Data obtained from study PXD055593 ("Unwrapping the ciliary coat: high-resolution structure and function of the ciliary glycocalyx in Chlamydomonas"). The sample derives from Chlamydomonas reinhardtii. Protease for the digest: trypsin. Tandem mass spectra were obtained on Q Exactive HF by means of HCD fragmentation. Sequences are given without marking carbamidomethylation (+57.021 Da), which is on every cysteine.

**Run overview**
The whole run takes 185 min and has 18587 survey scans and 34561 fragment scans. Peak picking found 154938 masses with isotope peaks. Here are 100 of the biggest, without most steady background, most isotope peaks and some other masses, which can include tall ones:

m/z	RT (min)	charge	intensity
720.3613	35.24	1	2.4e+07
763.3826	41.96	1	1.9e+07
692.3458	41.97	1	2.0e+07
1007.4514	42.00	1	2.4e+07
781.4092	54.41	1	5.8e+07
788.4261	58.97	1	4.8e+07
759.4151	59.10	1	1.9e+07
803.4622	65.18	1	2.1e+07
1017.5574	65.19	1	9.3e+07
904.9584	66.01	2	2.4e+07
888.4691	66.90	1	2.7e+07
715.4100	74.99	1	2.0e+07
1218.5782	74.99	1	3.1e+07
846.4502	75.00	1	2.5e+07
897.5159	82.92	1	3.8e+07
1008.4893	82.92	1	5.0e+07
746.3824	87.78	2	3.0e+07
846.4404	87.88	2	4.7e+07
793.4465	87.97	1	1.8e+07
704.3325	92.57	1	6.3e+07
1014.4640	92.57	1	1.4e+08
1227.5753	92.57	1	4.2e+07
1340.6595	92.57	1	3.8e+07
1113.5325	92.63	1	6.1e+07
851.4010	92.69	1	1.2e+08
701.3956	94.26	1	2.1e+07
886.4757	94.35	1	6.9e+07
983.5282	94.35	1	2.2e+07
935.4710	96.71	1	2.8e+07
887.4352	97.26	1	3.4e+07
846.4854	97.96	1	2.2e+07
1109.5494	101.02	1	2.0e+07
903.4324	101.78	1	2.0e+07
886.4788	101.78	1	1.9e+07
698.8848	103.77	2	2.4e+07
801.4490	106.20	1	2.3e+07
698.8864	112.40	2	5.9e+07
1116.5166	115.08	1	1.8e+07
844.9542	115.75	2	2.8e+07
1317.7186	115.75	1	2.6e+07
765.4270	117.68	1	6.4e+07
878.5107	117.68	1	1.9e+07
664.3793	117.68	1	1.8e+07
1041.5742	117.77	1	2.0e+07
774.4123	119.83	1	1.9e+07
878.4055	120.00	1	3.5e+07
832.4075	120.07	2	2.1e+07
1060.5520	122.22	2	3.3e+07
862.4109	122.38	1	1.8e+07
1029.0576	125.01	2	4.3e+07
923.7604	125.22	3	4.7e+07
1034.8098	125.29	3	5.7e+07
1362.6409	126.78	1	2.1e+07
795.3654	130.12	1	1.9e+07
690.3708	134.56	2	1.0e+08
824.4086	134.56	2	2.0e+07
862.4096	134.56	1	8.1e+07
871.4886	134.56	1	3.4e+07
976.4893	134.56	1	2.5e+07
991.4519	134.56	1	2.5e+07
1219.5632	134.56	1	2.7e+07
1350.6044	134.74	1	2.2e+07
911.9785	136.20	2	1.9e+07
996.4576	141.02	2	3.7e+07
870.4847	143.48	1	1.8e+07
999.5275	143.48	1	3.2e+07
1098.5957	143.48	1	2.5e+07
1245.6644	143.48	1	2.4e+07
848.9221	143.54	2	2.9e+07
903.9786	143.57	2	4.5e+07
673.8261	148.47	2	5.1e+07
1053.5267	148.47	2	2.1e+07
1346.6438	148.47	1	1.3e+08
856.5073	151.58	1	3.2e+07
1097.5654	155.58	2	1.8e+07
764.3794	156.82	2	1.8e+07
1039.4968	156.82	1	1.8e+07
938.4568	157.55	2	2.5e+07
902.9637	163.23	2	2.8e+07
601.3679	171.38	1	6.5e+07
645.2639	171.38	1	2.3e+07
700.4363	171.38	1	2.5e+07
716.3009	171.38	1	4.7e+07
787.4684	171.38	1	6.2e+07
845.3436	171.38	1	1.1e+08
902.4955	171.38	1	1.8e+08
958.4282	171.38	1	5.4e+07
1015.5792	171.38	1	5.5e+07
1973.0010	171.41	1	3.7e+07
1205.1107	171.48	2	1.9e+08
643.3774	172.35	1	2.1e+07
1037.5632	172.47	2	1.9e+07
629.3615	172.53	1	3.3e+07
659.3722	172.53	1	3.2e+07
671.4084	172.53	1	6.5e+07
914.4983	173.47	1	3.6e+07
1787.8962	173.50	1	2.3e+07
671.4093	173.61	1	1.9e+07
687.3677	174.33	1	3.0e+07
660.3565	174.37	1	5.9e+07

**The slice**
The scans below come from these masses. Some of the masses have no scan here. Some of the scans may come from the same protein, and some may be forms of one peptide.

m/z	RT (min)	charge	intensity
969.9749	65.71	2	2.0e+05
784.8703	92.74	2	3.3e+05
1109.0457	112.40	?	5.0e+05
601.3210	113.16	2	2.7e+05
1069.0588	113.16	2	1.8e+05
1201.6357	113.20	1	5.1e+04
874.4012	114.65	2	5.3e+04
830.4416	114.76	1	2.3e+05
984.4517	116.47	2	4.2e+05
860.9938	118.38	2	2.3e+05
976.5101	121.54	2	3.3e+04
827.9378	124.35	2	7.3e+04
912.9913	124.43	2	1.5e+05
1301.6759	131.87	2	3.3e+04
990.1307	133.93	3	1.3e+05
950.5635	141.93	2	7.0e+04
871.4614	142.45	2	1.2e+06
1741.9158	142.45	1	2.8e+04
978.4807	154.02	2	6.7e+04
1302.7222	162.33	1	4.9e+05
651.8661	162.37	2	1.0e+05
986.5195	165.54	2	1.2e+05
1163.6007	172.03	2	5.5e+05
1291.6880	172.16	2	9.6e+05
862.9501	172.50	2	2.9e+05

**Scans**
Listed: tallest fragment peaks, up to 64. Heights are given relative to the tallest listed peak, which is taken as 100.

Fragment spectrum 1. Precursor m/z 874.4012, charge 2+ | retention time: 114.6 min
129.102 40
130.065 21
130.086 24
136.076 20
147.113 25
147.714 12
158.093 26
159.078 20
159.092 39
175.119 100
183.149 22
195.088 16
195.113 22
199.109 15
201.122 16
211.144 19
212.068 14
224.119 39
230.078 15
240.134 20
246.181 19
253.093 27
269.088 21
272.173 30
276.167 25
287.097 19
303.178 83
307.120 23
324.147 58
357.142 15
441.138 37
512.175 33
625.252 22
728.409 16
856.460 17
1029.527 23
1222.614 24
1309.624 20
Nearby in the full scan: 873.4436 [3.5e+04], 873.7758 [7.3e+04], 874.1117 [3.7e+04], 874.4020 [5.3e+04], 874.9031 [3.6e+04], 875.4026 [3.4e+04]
Annotation:
mz,ion
175.119,y1 +R
303.178,y2 +Q
1222.614,y11
1309.624,y12 +S
324.147,b2 +WH
158.093,y1-NH3
159.092,W immonium
Candidate sequences:
  WHDSTAMLSAMVDQR - 80%
From: Intraflagellar transport protein 80 (CHLRE_03g204150v5, A5Z0S9), if the peptide is right

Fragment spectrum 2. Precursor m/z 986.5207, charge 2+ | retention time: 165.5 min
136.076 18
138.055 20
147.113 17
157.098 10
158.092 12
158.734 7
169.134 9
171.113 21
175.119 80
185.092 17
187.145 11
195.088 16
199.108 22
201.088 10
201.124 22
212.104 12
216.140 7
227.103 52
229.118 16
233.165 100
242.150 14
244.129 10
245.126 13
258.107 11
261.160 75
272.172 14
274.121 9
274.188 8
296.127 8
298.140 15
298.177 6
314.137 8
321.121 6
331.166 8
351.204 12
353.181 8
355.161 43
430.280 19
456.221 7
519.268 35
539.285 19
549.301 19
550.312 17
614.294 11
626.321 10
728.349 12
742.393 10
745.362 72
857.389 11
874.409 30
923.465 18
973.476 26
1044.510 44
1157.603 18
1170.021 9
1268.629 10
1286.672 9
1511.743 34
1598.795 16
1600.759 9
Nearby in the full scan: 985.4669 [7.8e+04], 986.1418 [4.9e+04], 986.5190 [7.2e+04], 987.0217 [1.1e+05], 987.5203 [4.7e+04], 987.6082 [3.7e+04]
Annotation:
mz,ion
175.119,y1 +R
519.268,y4 +AWS
745.362,y6 +PE
874.409,y7 +E
973.476,y8 +V
1044.510,y9 +A
1157.603,y10 +L
1511.743,y13 +PEQ
1598.795,y14 +S
261.160,b2 +FL
158.092,y1-NH3
245.126,y2-NH3
728.349,y6-NH3
857.389,y7-NH3
1268.629,y11-NH3
233.165,a2
157.098,SP-CO internal
171.113,AV internal
185.092,SP internal
199.108,PE-CO internal
201.088,EA internal
201.124,IS internal
227.103,PE internal
229.118,VE internal
242.150,QL internal
258.107,EQ internal
274.121,WS internal
296.127,SPE-H2O internal
298.140,PEA internal
298.177,ISP internal
314.137,SPE internal
355.161,PEQ internal
539.285,PEQLA internal
Candidate sequences:
  FLISPEQLAVEPEAWSR - 99%
From: AAA+ ATPase domain-containing protein (CHLRE_06g297850v5, A0A2K3DQQ4)

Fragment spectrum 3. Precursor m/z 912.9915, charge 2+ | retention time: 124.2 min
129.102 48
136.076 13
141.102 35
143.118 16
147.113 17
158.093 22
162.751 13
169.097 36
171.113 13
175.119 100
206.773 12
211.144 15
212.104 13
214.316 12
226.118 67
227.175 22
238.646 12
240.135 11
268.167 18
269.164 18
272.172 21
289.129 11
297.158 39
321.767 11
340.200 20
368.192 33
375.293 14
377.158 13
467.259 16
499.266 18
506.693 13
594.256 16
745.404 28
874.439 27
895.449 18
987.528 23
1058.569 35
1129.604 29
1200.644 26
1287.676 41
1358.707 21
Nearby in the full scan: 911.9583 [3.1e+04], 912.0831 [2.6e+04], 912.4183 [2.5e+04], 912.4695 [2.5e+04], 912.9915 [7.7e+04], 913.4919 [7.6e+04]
Annotation:
mz,ion
175.119,y1 +R
745.404,y7
874.439,y8 +E
987.528,y9 +L
1058.569,y10 +A
1129.604,y11 +A
1200.644,y12 +A
1287.676,y13 +S
1358.707,y14 +A
171.113,b2 +VA
268.167,b3 +P
467.259,b6 +AGA
158.093,y1-NH3
289.129,y2-NH3
499.266,y4-NH3
143.118,a2
141.102,AP-CO internal
169.097,AP internal
211.144,PL internal
226.118,PAG internal
240.135,APA internal
297.158,APAG internal
368.192,PAGAA internal
Candidate sequences:
  VAPAGAASAAALEGATPLMR - 99%
From: Uncharacterized protein (CHLRE_04g215250v5, A0A2K3DTS5)

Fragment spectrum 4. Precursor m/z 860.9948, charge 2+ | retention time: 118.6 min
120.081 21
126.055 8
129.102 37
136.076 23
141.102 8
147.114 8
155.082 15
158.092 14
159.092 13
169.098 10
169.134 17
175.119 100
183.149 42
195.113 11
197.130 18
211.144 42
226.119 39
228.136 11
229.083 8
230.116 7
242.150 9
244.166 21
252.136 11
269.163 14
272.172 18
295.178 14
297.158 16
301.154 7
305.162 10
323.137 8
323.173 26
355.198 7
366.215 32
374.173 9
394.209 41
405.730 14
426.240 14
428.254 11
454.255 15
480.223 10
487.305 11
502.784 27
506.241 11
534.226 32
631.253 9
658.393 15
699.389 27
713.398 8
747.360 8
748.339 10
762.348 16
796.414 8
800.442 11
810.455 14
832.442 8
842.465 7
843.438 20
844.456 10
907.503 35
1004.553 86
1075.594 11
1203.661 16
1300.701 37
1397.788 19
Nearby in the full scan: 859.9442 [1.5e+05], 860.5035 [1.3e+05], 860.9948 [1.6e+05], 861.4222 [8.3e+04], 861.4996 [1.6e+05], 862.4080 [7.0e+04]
Annotation:
mz,ion
175.119,y1 +R
487.305,y5
713.398,y7 +PE
810.455,y8 +P
907.503,y9 +P
454.255,y9^2
1004.553,y10 +P
502.784,y10^2
1075.594,y11 +A
1203.661,y13 +GA
1300.701,y14 +P
699.389,y15^2 +P
211.144,b2 +PL
158.092,y1-NH3
183.149,a2
226.119,PGA internal
242.150,VAA internal
252.136,PPG internal
297.158,PGAA internal
323.173,PPGA internal
394.209,PPGAA internal
Candidate sequences:
  PLLPPGAAPPPPEVAAAR - 99%
From: Uncharacterized protein (CHLRE_04g215250v5, A0A2K3DTS5)

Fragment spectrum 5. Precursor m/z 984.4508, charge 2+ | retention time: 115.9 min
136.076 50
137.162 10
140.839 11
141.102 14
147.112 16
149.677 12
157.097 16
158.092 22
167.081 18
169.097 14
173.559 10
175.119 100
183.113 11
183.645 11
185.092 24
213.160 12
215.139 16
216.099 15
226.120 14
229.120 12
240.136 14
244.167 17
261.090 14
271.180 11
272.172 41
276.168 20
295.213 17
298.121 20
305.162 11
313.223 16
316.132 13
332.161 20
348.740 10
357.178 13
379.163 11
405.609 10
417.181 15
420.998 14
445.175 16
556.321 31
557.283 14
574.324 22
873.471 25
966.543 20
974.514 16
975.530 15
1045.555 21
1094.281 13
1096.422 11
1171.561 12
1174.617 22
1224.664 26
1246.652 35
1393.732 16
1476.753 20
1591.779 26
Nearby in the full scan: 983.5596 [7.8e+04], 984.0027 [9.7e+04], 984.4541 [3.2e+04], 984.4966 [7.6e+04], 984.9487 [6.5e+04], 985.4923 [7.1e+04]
Annotation: -
Candidate sequences: unassigned

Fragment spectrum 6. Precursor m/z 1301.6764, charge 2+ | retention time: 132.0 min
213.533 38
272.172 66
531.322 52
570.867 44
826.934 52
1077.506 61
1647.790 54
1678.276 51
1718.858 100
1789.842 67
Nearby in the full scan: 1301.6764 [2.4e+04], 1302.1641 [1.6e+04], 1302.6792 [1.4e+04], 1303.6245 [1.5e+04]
Annotation:
mz,ion
531.322,y5
1077.506,y11
1647.790,y19
1718.858,y20 +A
1789.842,y21 +A
Candidate sequences:
  SAAAAATAVVAAAGAATGAAGSSGEESVVAR - 60%
From: TIR domain-containing protein (CHLRE_01g054550v5, A0A2K3E8A0), if the peptide is right

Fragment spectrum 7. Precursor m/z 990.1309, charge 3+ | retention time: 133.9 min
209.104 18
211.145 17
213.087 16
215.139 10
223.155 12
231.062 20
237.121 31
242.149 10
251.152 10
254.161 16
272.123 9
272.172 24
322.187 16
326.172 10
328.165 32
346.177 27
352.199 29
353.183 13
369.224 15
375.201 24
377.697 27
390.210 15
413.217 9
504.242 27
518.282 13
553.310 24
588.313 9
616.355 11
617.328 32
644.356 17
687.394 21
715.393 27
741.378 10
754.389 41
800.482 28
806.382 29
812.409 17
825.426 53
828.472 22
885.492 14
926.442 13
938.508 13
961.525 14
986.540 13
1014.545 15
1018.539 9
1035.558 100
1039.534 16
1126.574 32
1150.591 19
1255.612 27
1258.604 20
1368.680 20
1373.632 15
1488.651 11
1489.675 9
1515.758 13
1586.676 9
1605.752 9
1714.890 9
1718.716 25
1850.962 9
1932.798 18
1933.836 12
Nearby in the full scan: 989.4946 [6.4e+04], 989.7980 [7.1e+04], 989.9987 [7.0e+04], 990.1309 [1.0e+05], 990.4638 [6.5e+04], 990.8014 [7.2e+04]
Annotation:
mz,ion
375.201,y3 +AER
504.242,y4 +E
617.328,y5 +L
754.389,y6 +H
377.697,y6^2
825.426,y7 +A
413.217,y7^2
938.508,y8 +I
1035.558,y9 +P
518.282,y9^2
1150.591,y10 +D
254.161,b2 +RP
644.356,b6
715.393,b7 +A
828.472,b8 +L
885.492,b9 +G
1014.545,b10 +E
1258.604,b12 +ED
1373.632,b13 +D
1488.651,b14 +D
1718.716,b16 +DD
1932.798,b18 +VD
1018.539,y9-NH3
1126.574,b11-NH3
1586.676,b15-NH3
616.355,a6
687.394,a7
800.482,a8
986.540,a10
209.104,AH internal
211.145,PI internal
213.087,DP internal
223.155,HL-CO internal
231.062,DD internal
242.149,ALG internal
251.152,HL internal
322.187,IAH internal
326.172,DPI internal
Candidate sequences:
  RPSVGFALGEEDDDDDVDPIAHLEAER as its M+1 isotope - 99%
From: Uncharacterized protein (CHLRE_12g486208v5, A0A2K3D2E8)

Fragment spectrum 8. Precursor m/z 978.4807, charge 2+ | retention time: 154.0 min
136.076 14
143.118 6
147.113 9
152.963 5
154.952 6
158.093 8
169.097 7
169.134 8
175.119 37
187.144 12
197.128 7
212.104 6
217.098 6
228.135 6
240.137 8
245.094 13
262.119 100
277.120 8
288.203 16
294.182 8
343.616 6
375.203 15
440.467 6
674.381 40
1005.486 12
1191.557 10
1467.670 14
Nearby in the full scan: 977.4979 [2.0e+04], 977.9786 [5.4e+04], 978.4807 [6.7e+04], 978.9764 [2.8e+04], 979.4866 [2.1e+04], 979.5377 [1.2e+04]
Annotation:
mz,ion
175.119,y1 +R
288.203,y2 +L
674.381,y6
1005.486,y9 +SED
1191.557,y11 +GE
1467.670,y13 +FE
262.119,b2 +FN
375.203,b3 +I
158.093,y1-NH3
245.094,b2-NH3
228.135,NI internal
277.120,FE internal
Candidate sequences:
  FNILFEGESEDGLSELR as its M+1 isotope - 99%
From: AAA+ ATPase domain-containing protein (CHLRE_06g297850v5, A0A2K3DQQ4)

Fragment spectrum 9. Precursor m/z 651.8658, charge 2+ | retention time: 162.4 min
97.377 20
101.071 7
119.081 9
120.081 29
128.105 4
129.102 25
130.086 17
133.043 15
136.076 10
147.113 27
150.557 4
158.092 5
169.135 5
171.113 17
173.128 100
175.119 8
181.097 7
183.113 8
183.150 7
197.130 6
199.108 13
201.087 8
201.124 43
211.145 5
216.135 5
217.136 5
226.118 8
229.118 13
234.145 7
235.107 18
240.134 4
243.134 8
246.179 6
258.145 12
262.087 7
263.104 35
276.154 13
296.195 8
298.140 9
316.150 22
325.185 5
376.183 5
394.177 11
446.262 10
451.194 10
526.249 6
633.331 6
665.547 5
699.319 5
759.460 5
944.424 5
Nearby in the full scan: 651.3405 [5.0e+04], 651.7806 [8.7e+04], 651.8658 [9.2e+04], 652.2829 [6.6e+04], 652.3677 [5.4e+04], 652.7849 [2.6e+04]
Annotation:
mz,ion
147.113,y1 +K
246.179,y2 +V
446.262,y4 +AE
759.460,y7 +SII
201.124,b2 +SL
316.150,b3 +D
129.102,y1-H2O
130.086,y1-NH3
183.113,b2-H2O
298.140,b3-H2O
526.249,b5-H2O
173.128,a2
Candidate sequences:
  SLDLDSIIAEVK - 90%
From: Keratin, type II cytoskeletal 1 (KRT1, P04264, Homo sapiens) (or a close relative), a common contaminant

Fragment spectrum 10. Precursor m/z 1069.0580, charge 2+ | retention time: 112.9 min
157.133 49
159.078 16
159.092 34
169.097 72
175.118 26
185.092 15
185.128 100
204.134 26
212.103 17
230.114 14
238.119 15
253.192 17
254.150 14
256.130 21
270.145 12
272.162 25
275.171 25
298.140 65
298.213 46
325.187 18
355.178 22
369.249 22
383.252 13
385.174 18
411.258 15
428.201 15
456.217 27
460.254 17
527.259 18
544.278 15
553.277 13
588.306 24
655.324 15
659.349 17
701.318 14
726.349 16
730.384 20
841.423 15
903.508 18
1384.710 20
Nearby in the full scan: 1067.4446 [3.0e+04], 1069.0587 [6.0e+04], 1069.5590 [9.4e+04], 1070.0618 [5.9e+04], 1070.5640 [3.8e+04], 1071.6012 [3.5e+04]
Annotation:
mz,ion
204.134,y2 +GK
275.171,y3 +A
460.254,y5 +NA
588.306,y7 +GA
659.349,y8 +A
730.384,y9 +A
1384.710,y15
841.423,y18^2 +PAE
185.128,b2 +AI
298.213,b3 +I
369.249,b4 +A
903.508,b10-H2O
157.133,a2
159.078,AS internal
169.097,PA internal
185.092,SP internal
238.119,ASP-H2O internal
254.150,IAS-H2O internal
256.130,ASP internal
272.162,IAS internal
298.140,PAE internal
355.178,PAW internal
385.174,SPAE internal
527.259,PAWTA internal
655.324,PAWTAQ internal
159.092,W immonium
Candidate sequences:
  AIIASPAEPAWTAQAAGANAAGK - 99%
From: Uncharacterized protein (CHLRE_04g215250v5, A0A2K3DTS5)

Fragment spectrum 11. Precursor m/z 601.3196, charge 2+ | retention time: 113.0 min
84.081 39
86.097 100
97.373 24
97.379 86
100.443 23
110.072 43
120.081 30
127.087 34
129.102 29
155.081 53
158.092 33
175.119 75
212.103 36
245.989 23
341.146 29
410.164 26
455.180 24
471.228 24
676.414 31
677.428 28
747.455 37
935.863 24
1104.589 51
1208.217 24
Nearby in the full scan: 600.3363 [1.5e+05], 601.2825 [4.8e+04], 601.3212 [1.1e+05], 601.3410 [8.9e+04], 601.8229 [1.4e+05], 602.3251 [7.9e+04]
Annotation:
mz,ion
175.119,y1 +R
676.414,y6
747.455,y7 +A
1104.589,y11
155.081,b2 +PG
212.103,b3 +G
341.146,b4 +E
158.092,y1-NH3
127.087,a2
86.097,L/I immonium
120.081,F immonium
Candidate sequences:
  PGGENALAFAVR - 99%
From: Uncharacterized protein (CHLRE_04g215250v5, A0A2K3DTS5)

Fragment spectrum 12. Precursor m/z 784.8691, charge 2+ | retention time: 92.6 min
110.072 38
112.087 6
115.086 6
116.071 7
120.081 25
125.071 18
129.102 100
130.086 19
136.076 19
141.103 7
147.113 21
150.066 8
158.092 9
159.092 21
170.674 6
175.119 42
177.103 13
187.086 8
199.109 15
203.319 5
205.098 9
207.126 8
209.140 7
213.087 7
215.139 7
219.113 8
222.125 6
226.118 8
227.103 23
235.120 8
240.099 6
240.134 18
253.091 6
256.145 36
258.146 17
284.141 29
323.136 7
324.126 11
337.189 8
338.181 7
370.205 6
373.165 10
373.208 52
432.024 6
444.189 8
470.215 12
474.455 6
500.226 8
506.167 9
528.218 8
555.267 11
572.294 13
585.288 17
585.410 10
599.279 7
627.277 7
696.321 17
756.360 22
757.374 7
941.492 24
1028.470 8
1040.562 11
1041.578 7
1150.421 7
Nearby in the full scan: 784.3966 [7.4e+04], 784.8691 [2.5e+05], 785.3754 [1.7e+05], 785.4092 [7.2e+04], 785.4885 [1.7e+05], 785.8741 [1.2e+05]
Annotation: -
Candidate sequences: no peptide assigned

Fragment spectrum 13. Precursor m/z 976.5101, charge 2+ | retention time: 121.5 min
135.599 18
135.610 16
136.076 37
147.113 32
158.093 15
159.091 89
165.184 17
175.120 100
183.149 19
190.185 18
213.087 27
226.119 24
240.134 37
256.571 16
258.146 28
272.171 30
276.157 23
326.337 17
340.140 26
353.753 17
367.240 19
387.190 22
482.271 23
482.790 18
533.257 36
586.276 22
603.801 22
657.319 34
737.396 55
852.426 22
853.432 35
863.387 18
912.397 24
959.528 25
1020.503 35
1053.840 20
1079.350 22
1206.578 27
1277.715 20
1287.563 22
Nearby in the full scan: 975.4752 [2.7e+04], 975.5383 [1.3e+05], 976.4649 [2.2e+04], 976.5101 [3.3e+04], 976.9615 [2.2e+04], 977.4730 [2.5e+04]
Annotation:
mz,ion
147.113,y1 +K
276.157,y2 +E
533.257,y5 +GAE
213.087,b2 +DP
482.271,b4 +LR
737.396,b7 +PAS
852.426,b8 +D
1020.503,b10 +PA
1206.578,b11 +W
603.801,b11^2
258.146,y2-H2O
387.190,y3-H2O
159.091,W immonium
853.432,b8 isotope
Candidate sequences:
  DPLRPASDPAWVLGAEEK as its M+1 isotope - 99%
From: Uncharacterized protein (CHLRE_04g215250v5, A0A2K3DTS5)

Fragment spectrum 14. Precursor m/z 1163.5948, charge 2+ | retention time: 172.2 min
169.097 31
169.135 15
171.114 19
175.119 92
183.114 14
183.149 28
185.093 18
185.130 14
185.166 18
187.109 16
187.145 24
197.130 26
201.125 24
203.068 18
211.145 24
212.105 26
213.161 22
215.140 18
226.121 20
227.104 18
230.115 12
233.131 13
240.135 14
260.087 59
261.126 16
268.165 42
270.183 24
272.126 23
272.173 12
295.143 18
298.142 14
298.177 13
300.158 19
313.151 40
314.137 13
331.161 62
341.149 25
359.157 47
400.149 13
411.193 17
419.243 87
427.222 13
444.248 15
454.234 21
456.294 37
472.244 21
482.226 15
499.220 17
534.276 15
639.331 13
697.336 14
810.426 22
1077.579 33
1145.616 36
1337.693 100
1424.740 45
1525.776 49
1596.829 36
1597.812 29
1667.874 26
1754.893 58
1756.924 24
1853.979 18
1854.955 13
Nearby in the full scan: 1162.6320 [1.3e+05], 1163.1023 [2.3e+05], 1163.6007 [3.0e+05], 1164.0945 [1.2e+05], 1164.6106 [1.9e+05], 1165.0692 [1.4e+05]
Annotation:
mz,ion
175.119,y1 +R
419.243,y3 +MI
534.276,y4 +D
697.336,y5 +Y
810.426,y6 +L
1077.579,y9 +PAV
1337.693,y11 +PY
1424.740,y12 +S
1525.776,y13 +T
1596.829,y14 +A
1667.874,y15 +A
1754.893,y16 +S
1853.979,y17 +V
203.068,b2 +SD
260.087,b3 +G
359.157,b4 +V
472.244,b5 +L
341.149,b4-H2O
454.234,b5-H2O
331.161,a4
444.248,a5
169.097,PA internal
171.114,AV internal
185.093,SP internal
185.166,VL-CO internal
187.109,VS internal
212.105,SAA-H2O internal
213.161,VL internal
230.115,SAA internal
233.131,PY-CO internal
261.126,PY internal
268.165,PAV internal
270.183,GVL internal
272.126,DGV internal
Candidate sequences:
  SDGVLVSAATSPYPAVLYDMIR as its M+1 isotope - 99%
From: Intraflagellar transport protein 80 (CHLRE_03g204150v5, A5Z0S9)

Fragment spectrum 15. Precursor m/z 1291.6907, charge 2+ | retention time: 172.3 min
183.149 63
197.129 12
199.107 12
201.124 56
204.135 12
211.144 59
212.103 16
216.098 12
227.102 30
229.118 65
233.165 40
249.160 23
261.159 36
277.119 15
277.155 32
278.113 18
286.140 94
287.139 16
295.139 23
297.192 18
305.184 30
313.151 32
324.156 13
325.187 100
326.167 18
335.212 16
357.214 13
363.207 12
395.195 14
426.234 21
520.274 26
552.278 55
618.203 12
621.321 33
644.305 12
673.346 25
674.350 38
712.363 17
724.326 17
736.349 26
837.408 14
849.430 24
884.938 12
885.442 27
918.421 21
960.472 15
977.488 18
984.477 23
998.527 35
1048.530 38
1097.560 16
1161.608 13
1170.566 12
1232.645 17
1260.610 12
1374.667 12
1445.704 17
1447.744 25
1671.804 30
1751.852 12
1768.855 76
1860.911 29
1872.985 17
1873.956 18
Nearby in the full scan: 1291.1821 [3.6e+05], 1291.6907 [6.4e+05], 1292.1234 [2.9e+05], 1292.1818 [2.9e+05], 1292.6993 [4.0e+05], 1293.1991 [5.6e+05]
Annotation:
mz,ion
204.135,y2 +GK
305.184,y3 +T
520.274,y5 +SQ
621.321,y6 +T
736.349,y7 +D
849.430,y8 +L
977.488,y9 +Q
1048.530,y10 +A
1161.608,y11 +I
1232.645,y12 +A
1447.744,y14 +SQ
1872.985,y18
229.118,b2 +DL
286.140,b3 +G
960.472,y9-NH3
201.124,a2
295.139,PSQ-H2O internal
313.151,PSQ internal
325.187,PLN internal
426.234,PSQL internal
Candidate sequences:
  DLGVPLNPSQLSQAIAQLDTSQTGK as its M+1 isotope - 90%
From: EF-hand domain-containing protein (CHLRE_12g509350v5, A0A2K3D2Q7)

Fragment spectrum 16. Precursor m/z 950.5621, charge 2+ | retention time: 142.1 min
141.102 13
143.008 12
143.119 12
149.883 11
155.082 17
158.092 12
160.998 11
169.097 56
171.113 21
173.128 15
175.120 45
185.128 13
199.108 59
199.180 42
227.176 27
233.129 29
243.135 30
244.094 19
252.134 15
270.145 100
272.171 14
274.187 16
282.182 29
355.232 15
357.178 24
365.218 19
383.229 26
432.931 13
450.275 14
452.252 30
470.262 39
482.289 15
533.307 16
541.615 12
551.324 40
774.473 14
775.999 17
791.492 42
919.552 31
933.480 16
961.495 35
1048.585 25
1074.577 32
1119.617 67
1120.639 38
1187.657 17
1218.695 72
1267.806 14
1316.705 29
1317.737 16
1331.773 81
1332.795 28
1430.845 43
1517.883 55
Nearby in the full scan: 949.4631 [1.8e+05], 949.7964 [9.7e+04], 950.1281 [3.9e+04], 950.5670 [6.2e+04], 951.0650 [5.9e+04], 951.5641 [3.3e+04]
Annotation:
mz,ion
175.120,y1 +R
274.187,y2 +V
482.289,y4 +AH
791.492,y7 +PLV
919.552,y8 +Q
1048.585,y9 +E
1119.617,y10 +A
1218.695,y11 +V
1331.773,y12 +I
1430.845,y13 +V
1517.883,y14 +S
199.108,b2 +TP
270.145,b3 +A
383.229,b4 +L
470.262,b5 +S
158.092,y1-NH3
774.473,y7-NH3
252.134,b3-H2O
365.218,b4-H2O
452.252,b5-H2O
551.324,b6-H2O
171.113,a2
355.232,a4
141.102,PA-CO internal
169.097,PA internal
185.128,AL internal
282.182,PAL internal
Candidate sequences:
  TPALSVIVAEQPLVAHVR - 99%
From: Uncharacterized protein (CHLRE_04g215250v5, A0A2K3DTS5)

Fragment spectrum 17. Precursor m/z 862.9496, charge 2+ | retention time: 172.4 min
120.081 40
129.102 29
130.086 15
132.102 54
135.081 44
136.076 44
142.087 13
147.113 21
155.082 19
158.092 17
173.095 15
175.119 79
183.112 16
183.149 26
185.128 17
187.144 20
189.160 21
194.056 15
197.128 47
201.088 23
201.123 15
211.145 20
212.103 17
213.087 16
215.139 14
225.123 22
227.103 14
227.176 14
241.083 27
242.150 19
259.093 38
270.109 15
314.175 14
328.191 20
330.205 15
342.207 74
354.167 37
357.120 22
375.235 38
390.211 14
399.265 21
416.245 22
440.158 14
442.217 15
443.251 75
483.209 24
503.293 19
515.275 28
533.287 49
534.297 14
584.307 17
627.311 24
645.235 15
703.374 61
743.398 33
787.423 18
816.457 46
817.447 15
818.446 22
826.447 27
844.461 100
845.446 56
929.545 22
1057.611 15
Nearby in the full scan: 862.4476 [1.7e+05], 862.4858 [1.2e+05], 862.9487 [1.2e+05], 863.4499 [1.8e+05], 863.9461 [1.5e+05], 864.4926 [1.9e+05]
Annotation:
mz,ion
175.119,y1 +R
390.211,y3 +QS
503.293,y4 +L
703.374,y6 +AE
816.457,y7 +I
929.545,y8 +L
1057.611,y9 +Q
225.123,b2 +[Gln->pyro-Glu]-QL
354.167,b3 +E
483.209,b4 +E
158.092,y1-NH3
197.128,a2
Candidate sequences:
  [Gln->pyro-Glu]-QLEEANQLIAELQSR - 99%
From: Flagellar associated protein 174 (CHLRE_02g105950v5, A8I439)

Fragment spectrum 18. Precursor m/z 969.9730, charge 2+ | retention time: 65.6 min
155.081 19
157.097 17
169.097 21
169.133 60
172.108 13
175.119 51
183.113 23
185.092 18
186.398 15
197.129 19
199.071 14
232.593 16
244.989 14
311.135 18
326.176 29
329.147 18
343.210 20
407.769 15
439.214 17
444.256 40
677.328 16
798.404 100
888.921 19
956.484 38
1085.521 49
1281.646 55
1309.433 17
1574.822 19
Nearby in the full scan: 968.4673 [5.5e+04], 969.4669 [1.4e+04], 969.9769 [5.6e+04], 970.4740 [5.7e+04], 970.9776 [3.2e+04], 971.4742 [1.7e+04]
Annotation:
mz,ion
175.119,y1 +R
343.210,y3 +PA
444.256,y4 +T
798.404,y8
956.484,y10 +SA
1085.521,y11 +E
1281.646,y13 +PV
183.113,b2-H2O
155.081,GP internal
157.097,PS-CO internal
169.097,AP internal
169.133,PV-CO internal
185.092,PS internal
197.129,PV internal
329.147,SGPS internal
Candidate sequences:
  VTESGPSPVESAPAGETPAR - 90%
From: Uncharacterized protein (CHLRE_12g486208v5, A0A2K3D2E8)

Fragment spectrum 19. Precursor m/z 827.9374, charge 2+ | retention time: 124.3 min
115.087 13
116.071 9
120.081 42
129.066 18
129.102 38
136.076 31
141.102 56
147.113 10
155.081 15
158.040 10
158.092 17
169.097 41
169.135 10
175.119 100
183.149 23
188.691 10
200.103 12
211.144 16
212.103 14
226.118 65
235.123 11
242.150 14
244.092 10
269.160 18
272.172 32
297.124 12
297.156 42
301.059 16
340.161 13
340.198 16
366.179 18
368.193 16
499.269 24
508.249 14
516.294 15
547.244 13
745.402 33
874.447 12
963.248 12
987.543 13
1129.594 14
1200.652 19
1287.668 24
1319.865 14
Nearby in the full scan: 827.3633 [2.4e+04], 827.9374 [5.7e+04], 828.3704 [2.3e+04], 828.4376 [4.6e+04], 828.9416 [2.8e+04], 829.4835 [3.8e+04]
Compared with scan 3, the neutral mass is about 170.11 Da lighter. The peaks in common include scan 3's y1, y7, y8, y9, y11, y12 and y13. Moved by the same mass: that scan's b6 to 297.156 (b4 here).
Annotation:
mz,ion
175.119,y1 +R
516.294,y4 +PLM
745.402,y7 +GAT
874.447,y8 +E
987.543,y9 +L
1129.594,y11 +AA
1200.652,y12 +A
1287.668,y13 +S
169.097,b2 +PA
226.118,b3 +G
297.156,b4 +A
368.193,b5 +A
158.092,y1-NH3
499.269,y4-NH3
508.249,b7-H2O
141.102,a2
269.160,a4
340.198,a5
129.066,AG internal
183.149,PL-CO internal
200.103,AGA internal
211.144,PL internal
Candidate sequences:
  PAGAASAAALEGATPLMR - 99%
From: Uncharacterized protein (CHLRE_04g215250v5, A0A2K3DTS5)

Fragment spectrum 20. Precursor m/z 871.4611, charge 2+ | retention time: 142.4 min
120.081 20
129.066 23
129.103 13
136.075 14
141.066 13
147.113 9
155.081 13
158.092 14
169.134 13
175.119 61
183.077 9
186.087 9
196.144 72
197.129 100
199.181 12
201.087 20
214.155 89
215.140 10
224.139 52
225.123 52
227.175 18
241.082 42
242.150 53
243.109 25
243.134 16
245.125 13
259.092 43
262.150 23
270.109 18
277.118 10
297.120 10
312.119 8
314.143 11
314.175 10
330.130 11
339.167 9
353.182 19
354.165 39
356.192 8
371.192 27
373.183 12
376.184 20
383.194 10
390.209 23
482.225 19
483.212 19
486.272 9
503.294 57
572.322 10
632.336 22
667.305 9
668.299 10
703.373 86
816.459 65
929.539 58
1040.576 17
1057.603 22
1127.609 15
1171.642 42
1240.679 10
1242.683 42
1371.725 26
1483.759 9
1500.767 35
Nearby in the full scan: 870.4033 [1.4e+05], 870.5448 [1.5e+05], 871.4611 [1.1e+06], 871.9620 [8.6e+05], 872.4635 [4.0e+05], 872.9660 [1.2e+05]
Compared with scan 17, the neutral mass is about 17.02 Da heavier. The peaks in common include scan 17's y1, y3, y4, y6, y7, y8 and y9. Shifted by that mass: that scan's b2 to 242.150, b3 to 371.192.
Annotation:
mz,ion
175.119,y1 +R
262.150,y2 +S
390.209,y3 +Q
503.294,y4 +L
632.336,y5 +E
703.373,y6 +A
816.459,y7 +I
929.539,y8 +L
1057.603,y9 +Q
1171.642,y10 +N
1242.683,y11 +A
1371.725,y12 +E
1500.767,y13 +E
242.150,b2 +QL
371.192,b3 +E
158.092,y1-NH3
245.125,y2-NH3
373.183,y3-NH3
486.272,y4-NH3
1040.576,y9-NH3
224.139,b2-H2O
225.123,b2-NH3
353.182,b3-H2O
354.165,b3-NH3
482.225,b4-H2O
483.212,b4-NH3
667.305,b6-H2O
214.155,a2
183.077,EA-H2O internal
186.087,AN internal
199.181,LI-CO internal
201.087,EA internal
215.140,LE-CO internal
227.175,LI internal
241.082,EE-H2O internal
243.109,NQ internal
243.134,LE internal
259.092,EE internal
312.119,EEA-H2O internal
330.130,EEA internal
356.192,NQL internal
Candidate sequences:
  QLEEANQLIAELQSR - 99%
From: Flagellar associated protein 174 (CHLRE_02g105950v5, A8I439)

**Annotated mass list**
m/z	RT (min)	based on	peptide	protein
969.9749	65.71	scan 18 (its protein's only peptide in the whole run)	VTESGPSPVESAPAGETPAR	Uncharacterized protein (A0A2K3D2E8) (rests on one peptide)
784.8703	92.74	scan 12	unlabelled	-
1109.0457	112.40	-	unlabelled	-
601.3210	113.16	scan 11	PGGENALAFAVR	Uncharacterized protein (A0A2K3DTS5)
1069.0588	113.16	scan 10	AIIASPAEPAWTAQAAGANAAGK	Uncharacterized protein (A0A2K3DTS5)
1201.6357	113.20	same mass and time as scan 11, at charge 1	PGGENALAFAVR	Uncharacterized protein (A0A2K3DTS5)
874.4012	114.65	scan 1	WHDSTAMLSAMVDQR (uncertain)	Intraflagellar transport protein 80 (A5Z0S9), if the peptide is right
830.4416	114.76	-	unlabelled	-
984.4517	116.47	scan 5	unlabelled	-
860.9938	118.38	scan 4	PLLPPGAAPPPPEVAAAR	Uncharacterized protein (A0A2K3DTS5)
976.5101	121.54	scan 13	DPLRPASDPAWVLGAEEK as its M+1 isotope	Uncharacterized protein (A0A2K3DTS5)
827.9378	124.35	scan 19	PAGAASAAALEGATPLMR	Uncharacterized protein (A0A2K3DTS5)
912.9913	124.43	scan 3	VAPAGAASAAALEGATPLMR	Uncharacterized protein (A0A2K3DTS5)
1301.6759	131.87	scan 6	SAAAAATAVVAAAGAATGAAGSSGEESVVAR (uncertain)	TIR domain-containing protein (A0A2K3E8A0), if the peptide is right
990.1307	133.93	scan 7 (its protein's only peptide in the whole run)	RPSVGFALGEEDDDDDVDPIAHLEAER as its M+1 isotope	Uncharacterized protein (A0A2K3D2E8) (rests on one peptide)
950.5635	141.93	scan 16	TPALSVIVAEQPLVAHVR	Uncharacterized protein (A0A2K3DTS5)
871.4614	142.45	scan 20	QLEEANQLIAELQSR	Flagellar associated protein 174 (A8I439)
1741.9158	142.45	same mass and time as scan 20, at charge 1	QLEEANQLIAELQSR	Flagellar associated protein 174 (A8I439)
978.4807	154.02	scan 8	FNILFEGESEDGLSELR as its M+1 isotope	AAA+ ATPase domain-containing protein (A0A2K3DQQ4)
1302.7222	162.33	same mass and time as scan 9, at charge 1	SLDLDSIIAEVK	KRT1 of Homo sapiens (or a close relative), a contaminant
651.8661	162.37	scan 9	SLDLDSIIAEVK	KRT1 of Homo sapiens (or a close relative), a contaminant
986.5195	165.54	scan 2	FLISPEQLAVEPEAWSR	AAA+ ATPase domain-containing protein (A0A2K3DQQ4)
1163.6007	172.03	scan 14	SDGVLVSAATSPYPAVLYDMIR as its M+1 isotope	Intraflagellar transport protein 80 (A5Z0S9)
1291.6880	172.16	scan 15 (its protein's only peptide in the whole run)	DLGVPLNPSQLSQAIAQLDTSQTGK as its M+1 isotope	EF-hand domain-containing protein (A0A2K3D2Q7) (rests on one peptide)
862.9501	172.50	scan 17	[Gln->pyro-Glu]-QLEEANQLIAELQSR	Flagellar associated protein 174 (A8I439)

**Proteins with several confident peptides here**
- Scans 2 and 8: 2 peptides of AAA+ ATPase domain-containing protein (CHLRE_06g297850v5, A0A2K3DQQ4). These scans cover residues 567-583 and 3890-3906 of its 6150 residues.
- Scans 3, 4, 10, 11, 13, 16 and 19: 7 peptides of Uncharacterized protein (CHLRE_04g215250v5, A0A2K3DTS5). These scans cover residues 160-177, 787-806, 841-863, 975-992, 1214-1225 and 1405-1422 of its 2462 residues.
- Scans 7 and 18: 2 peptides of Uncharacterized protein (CHLRE_12g486208v5, A0A2K3D2E8). These scans cover residues 115-134 and 299-325 of its 373 residues.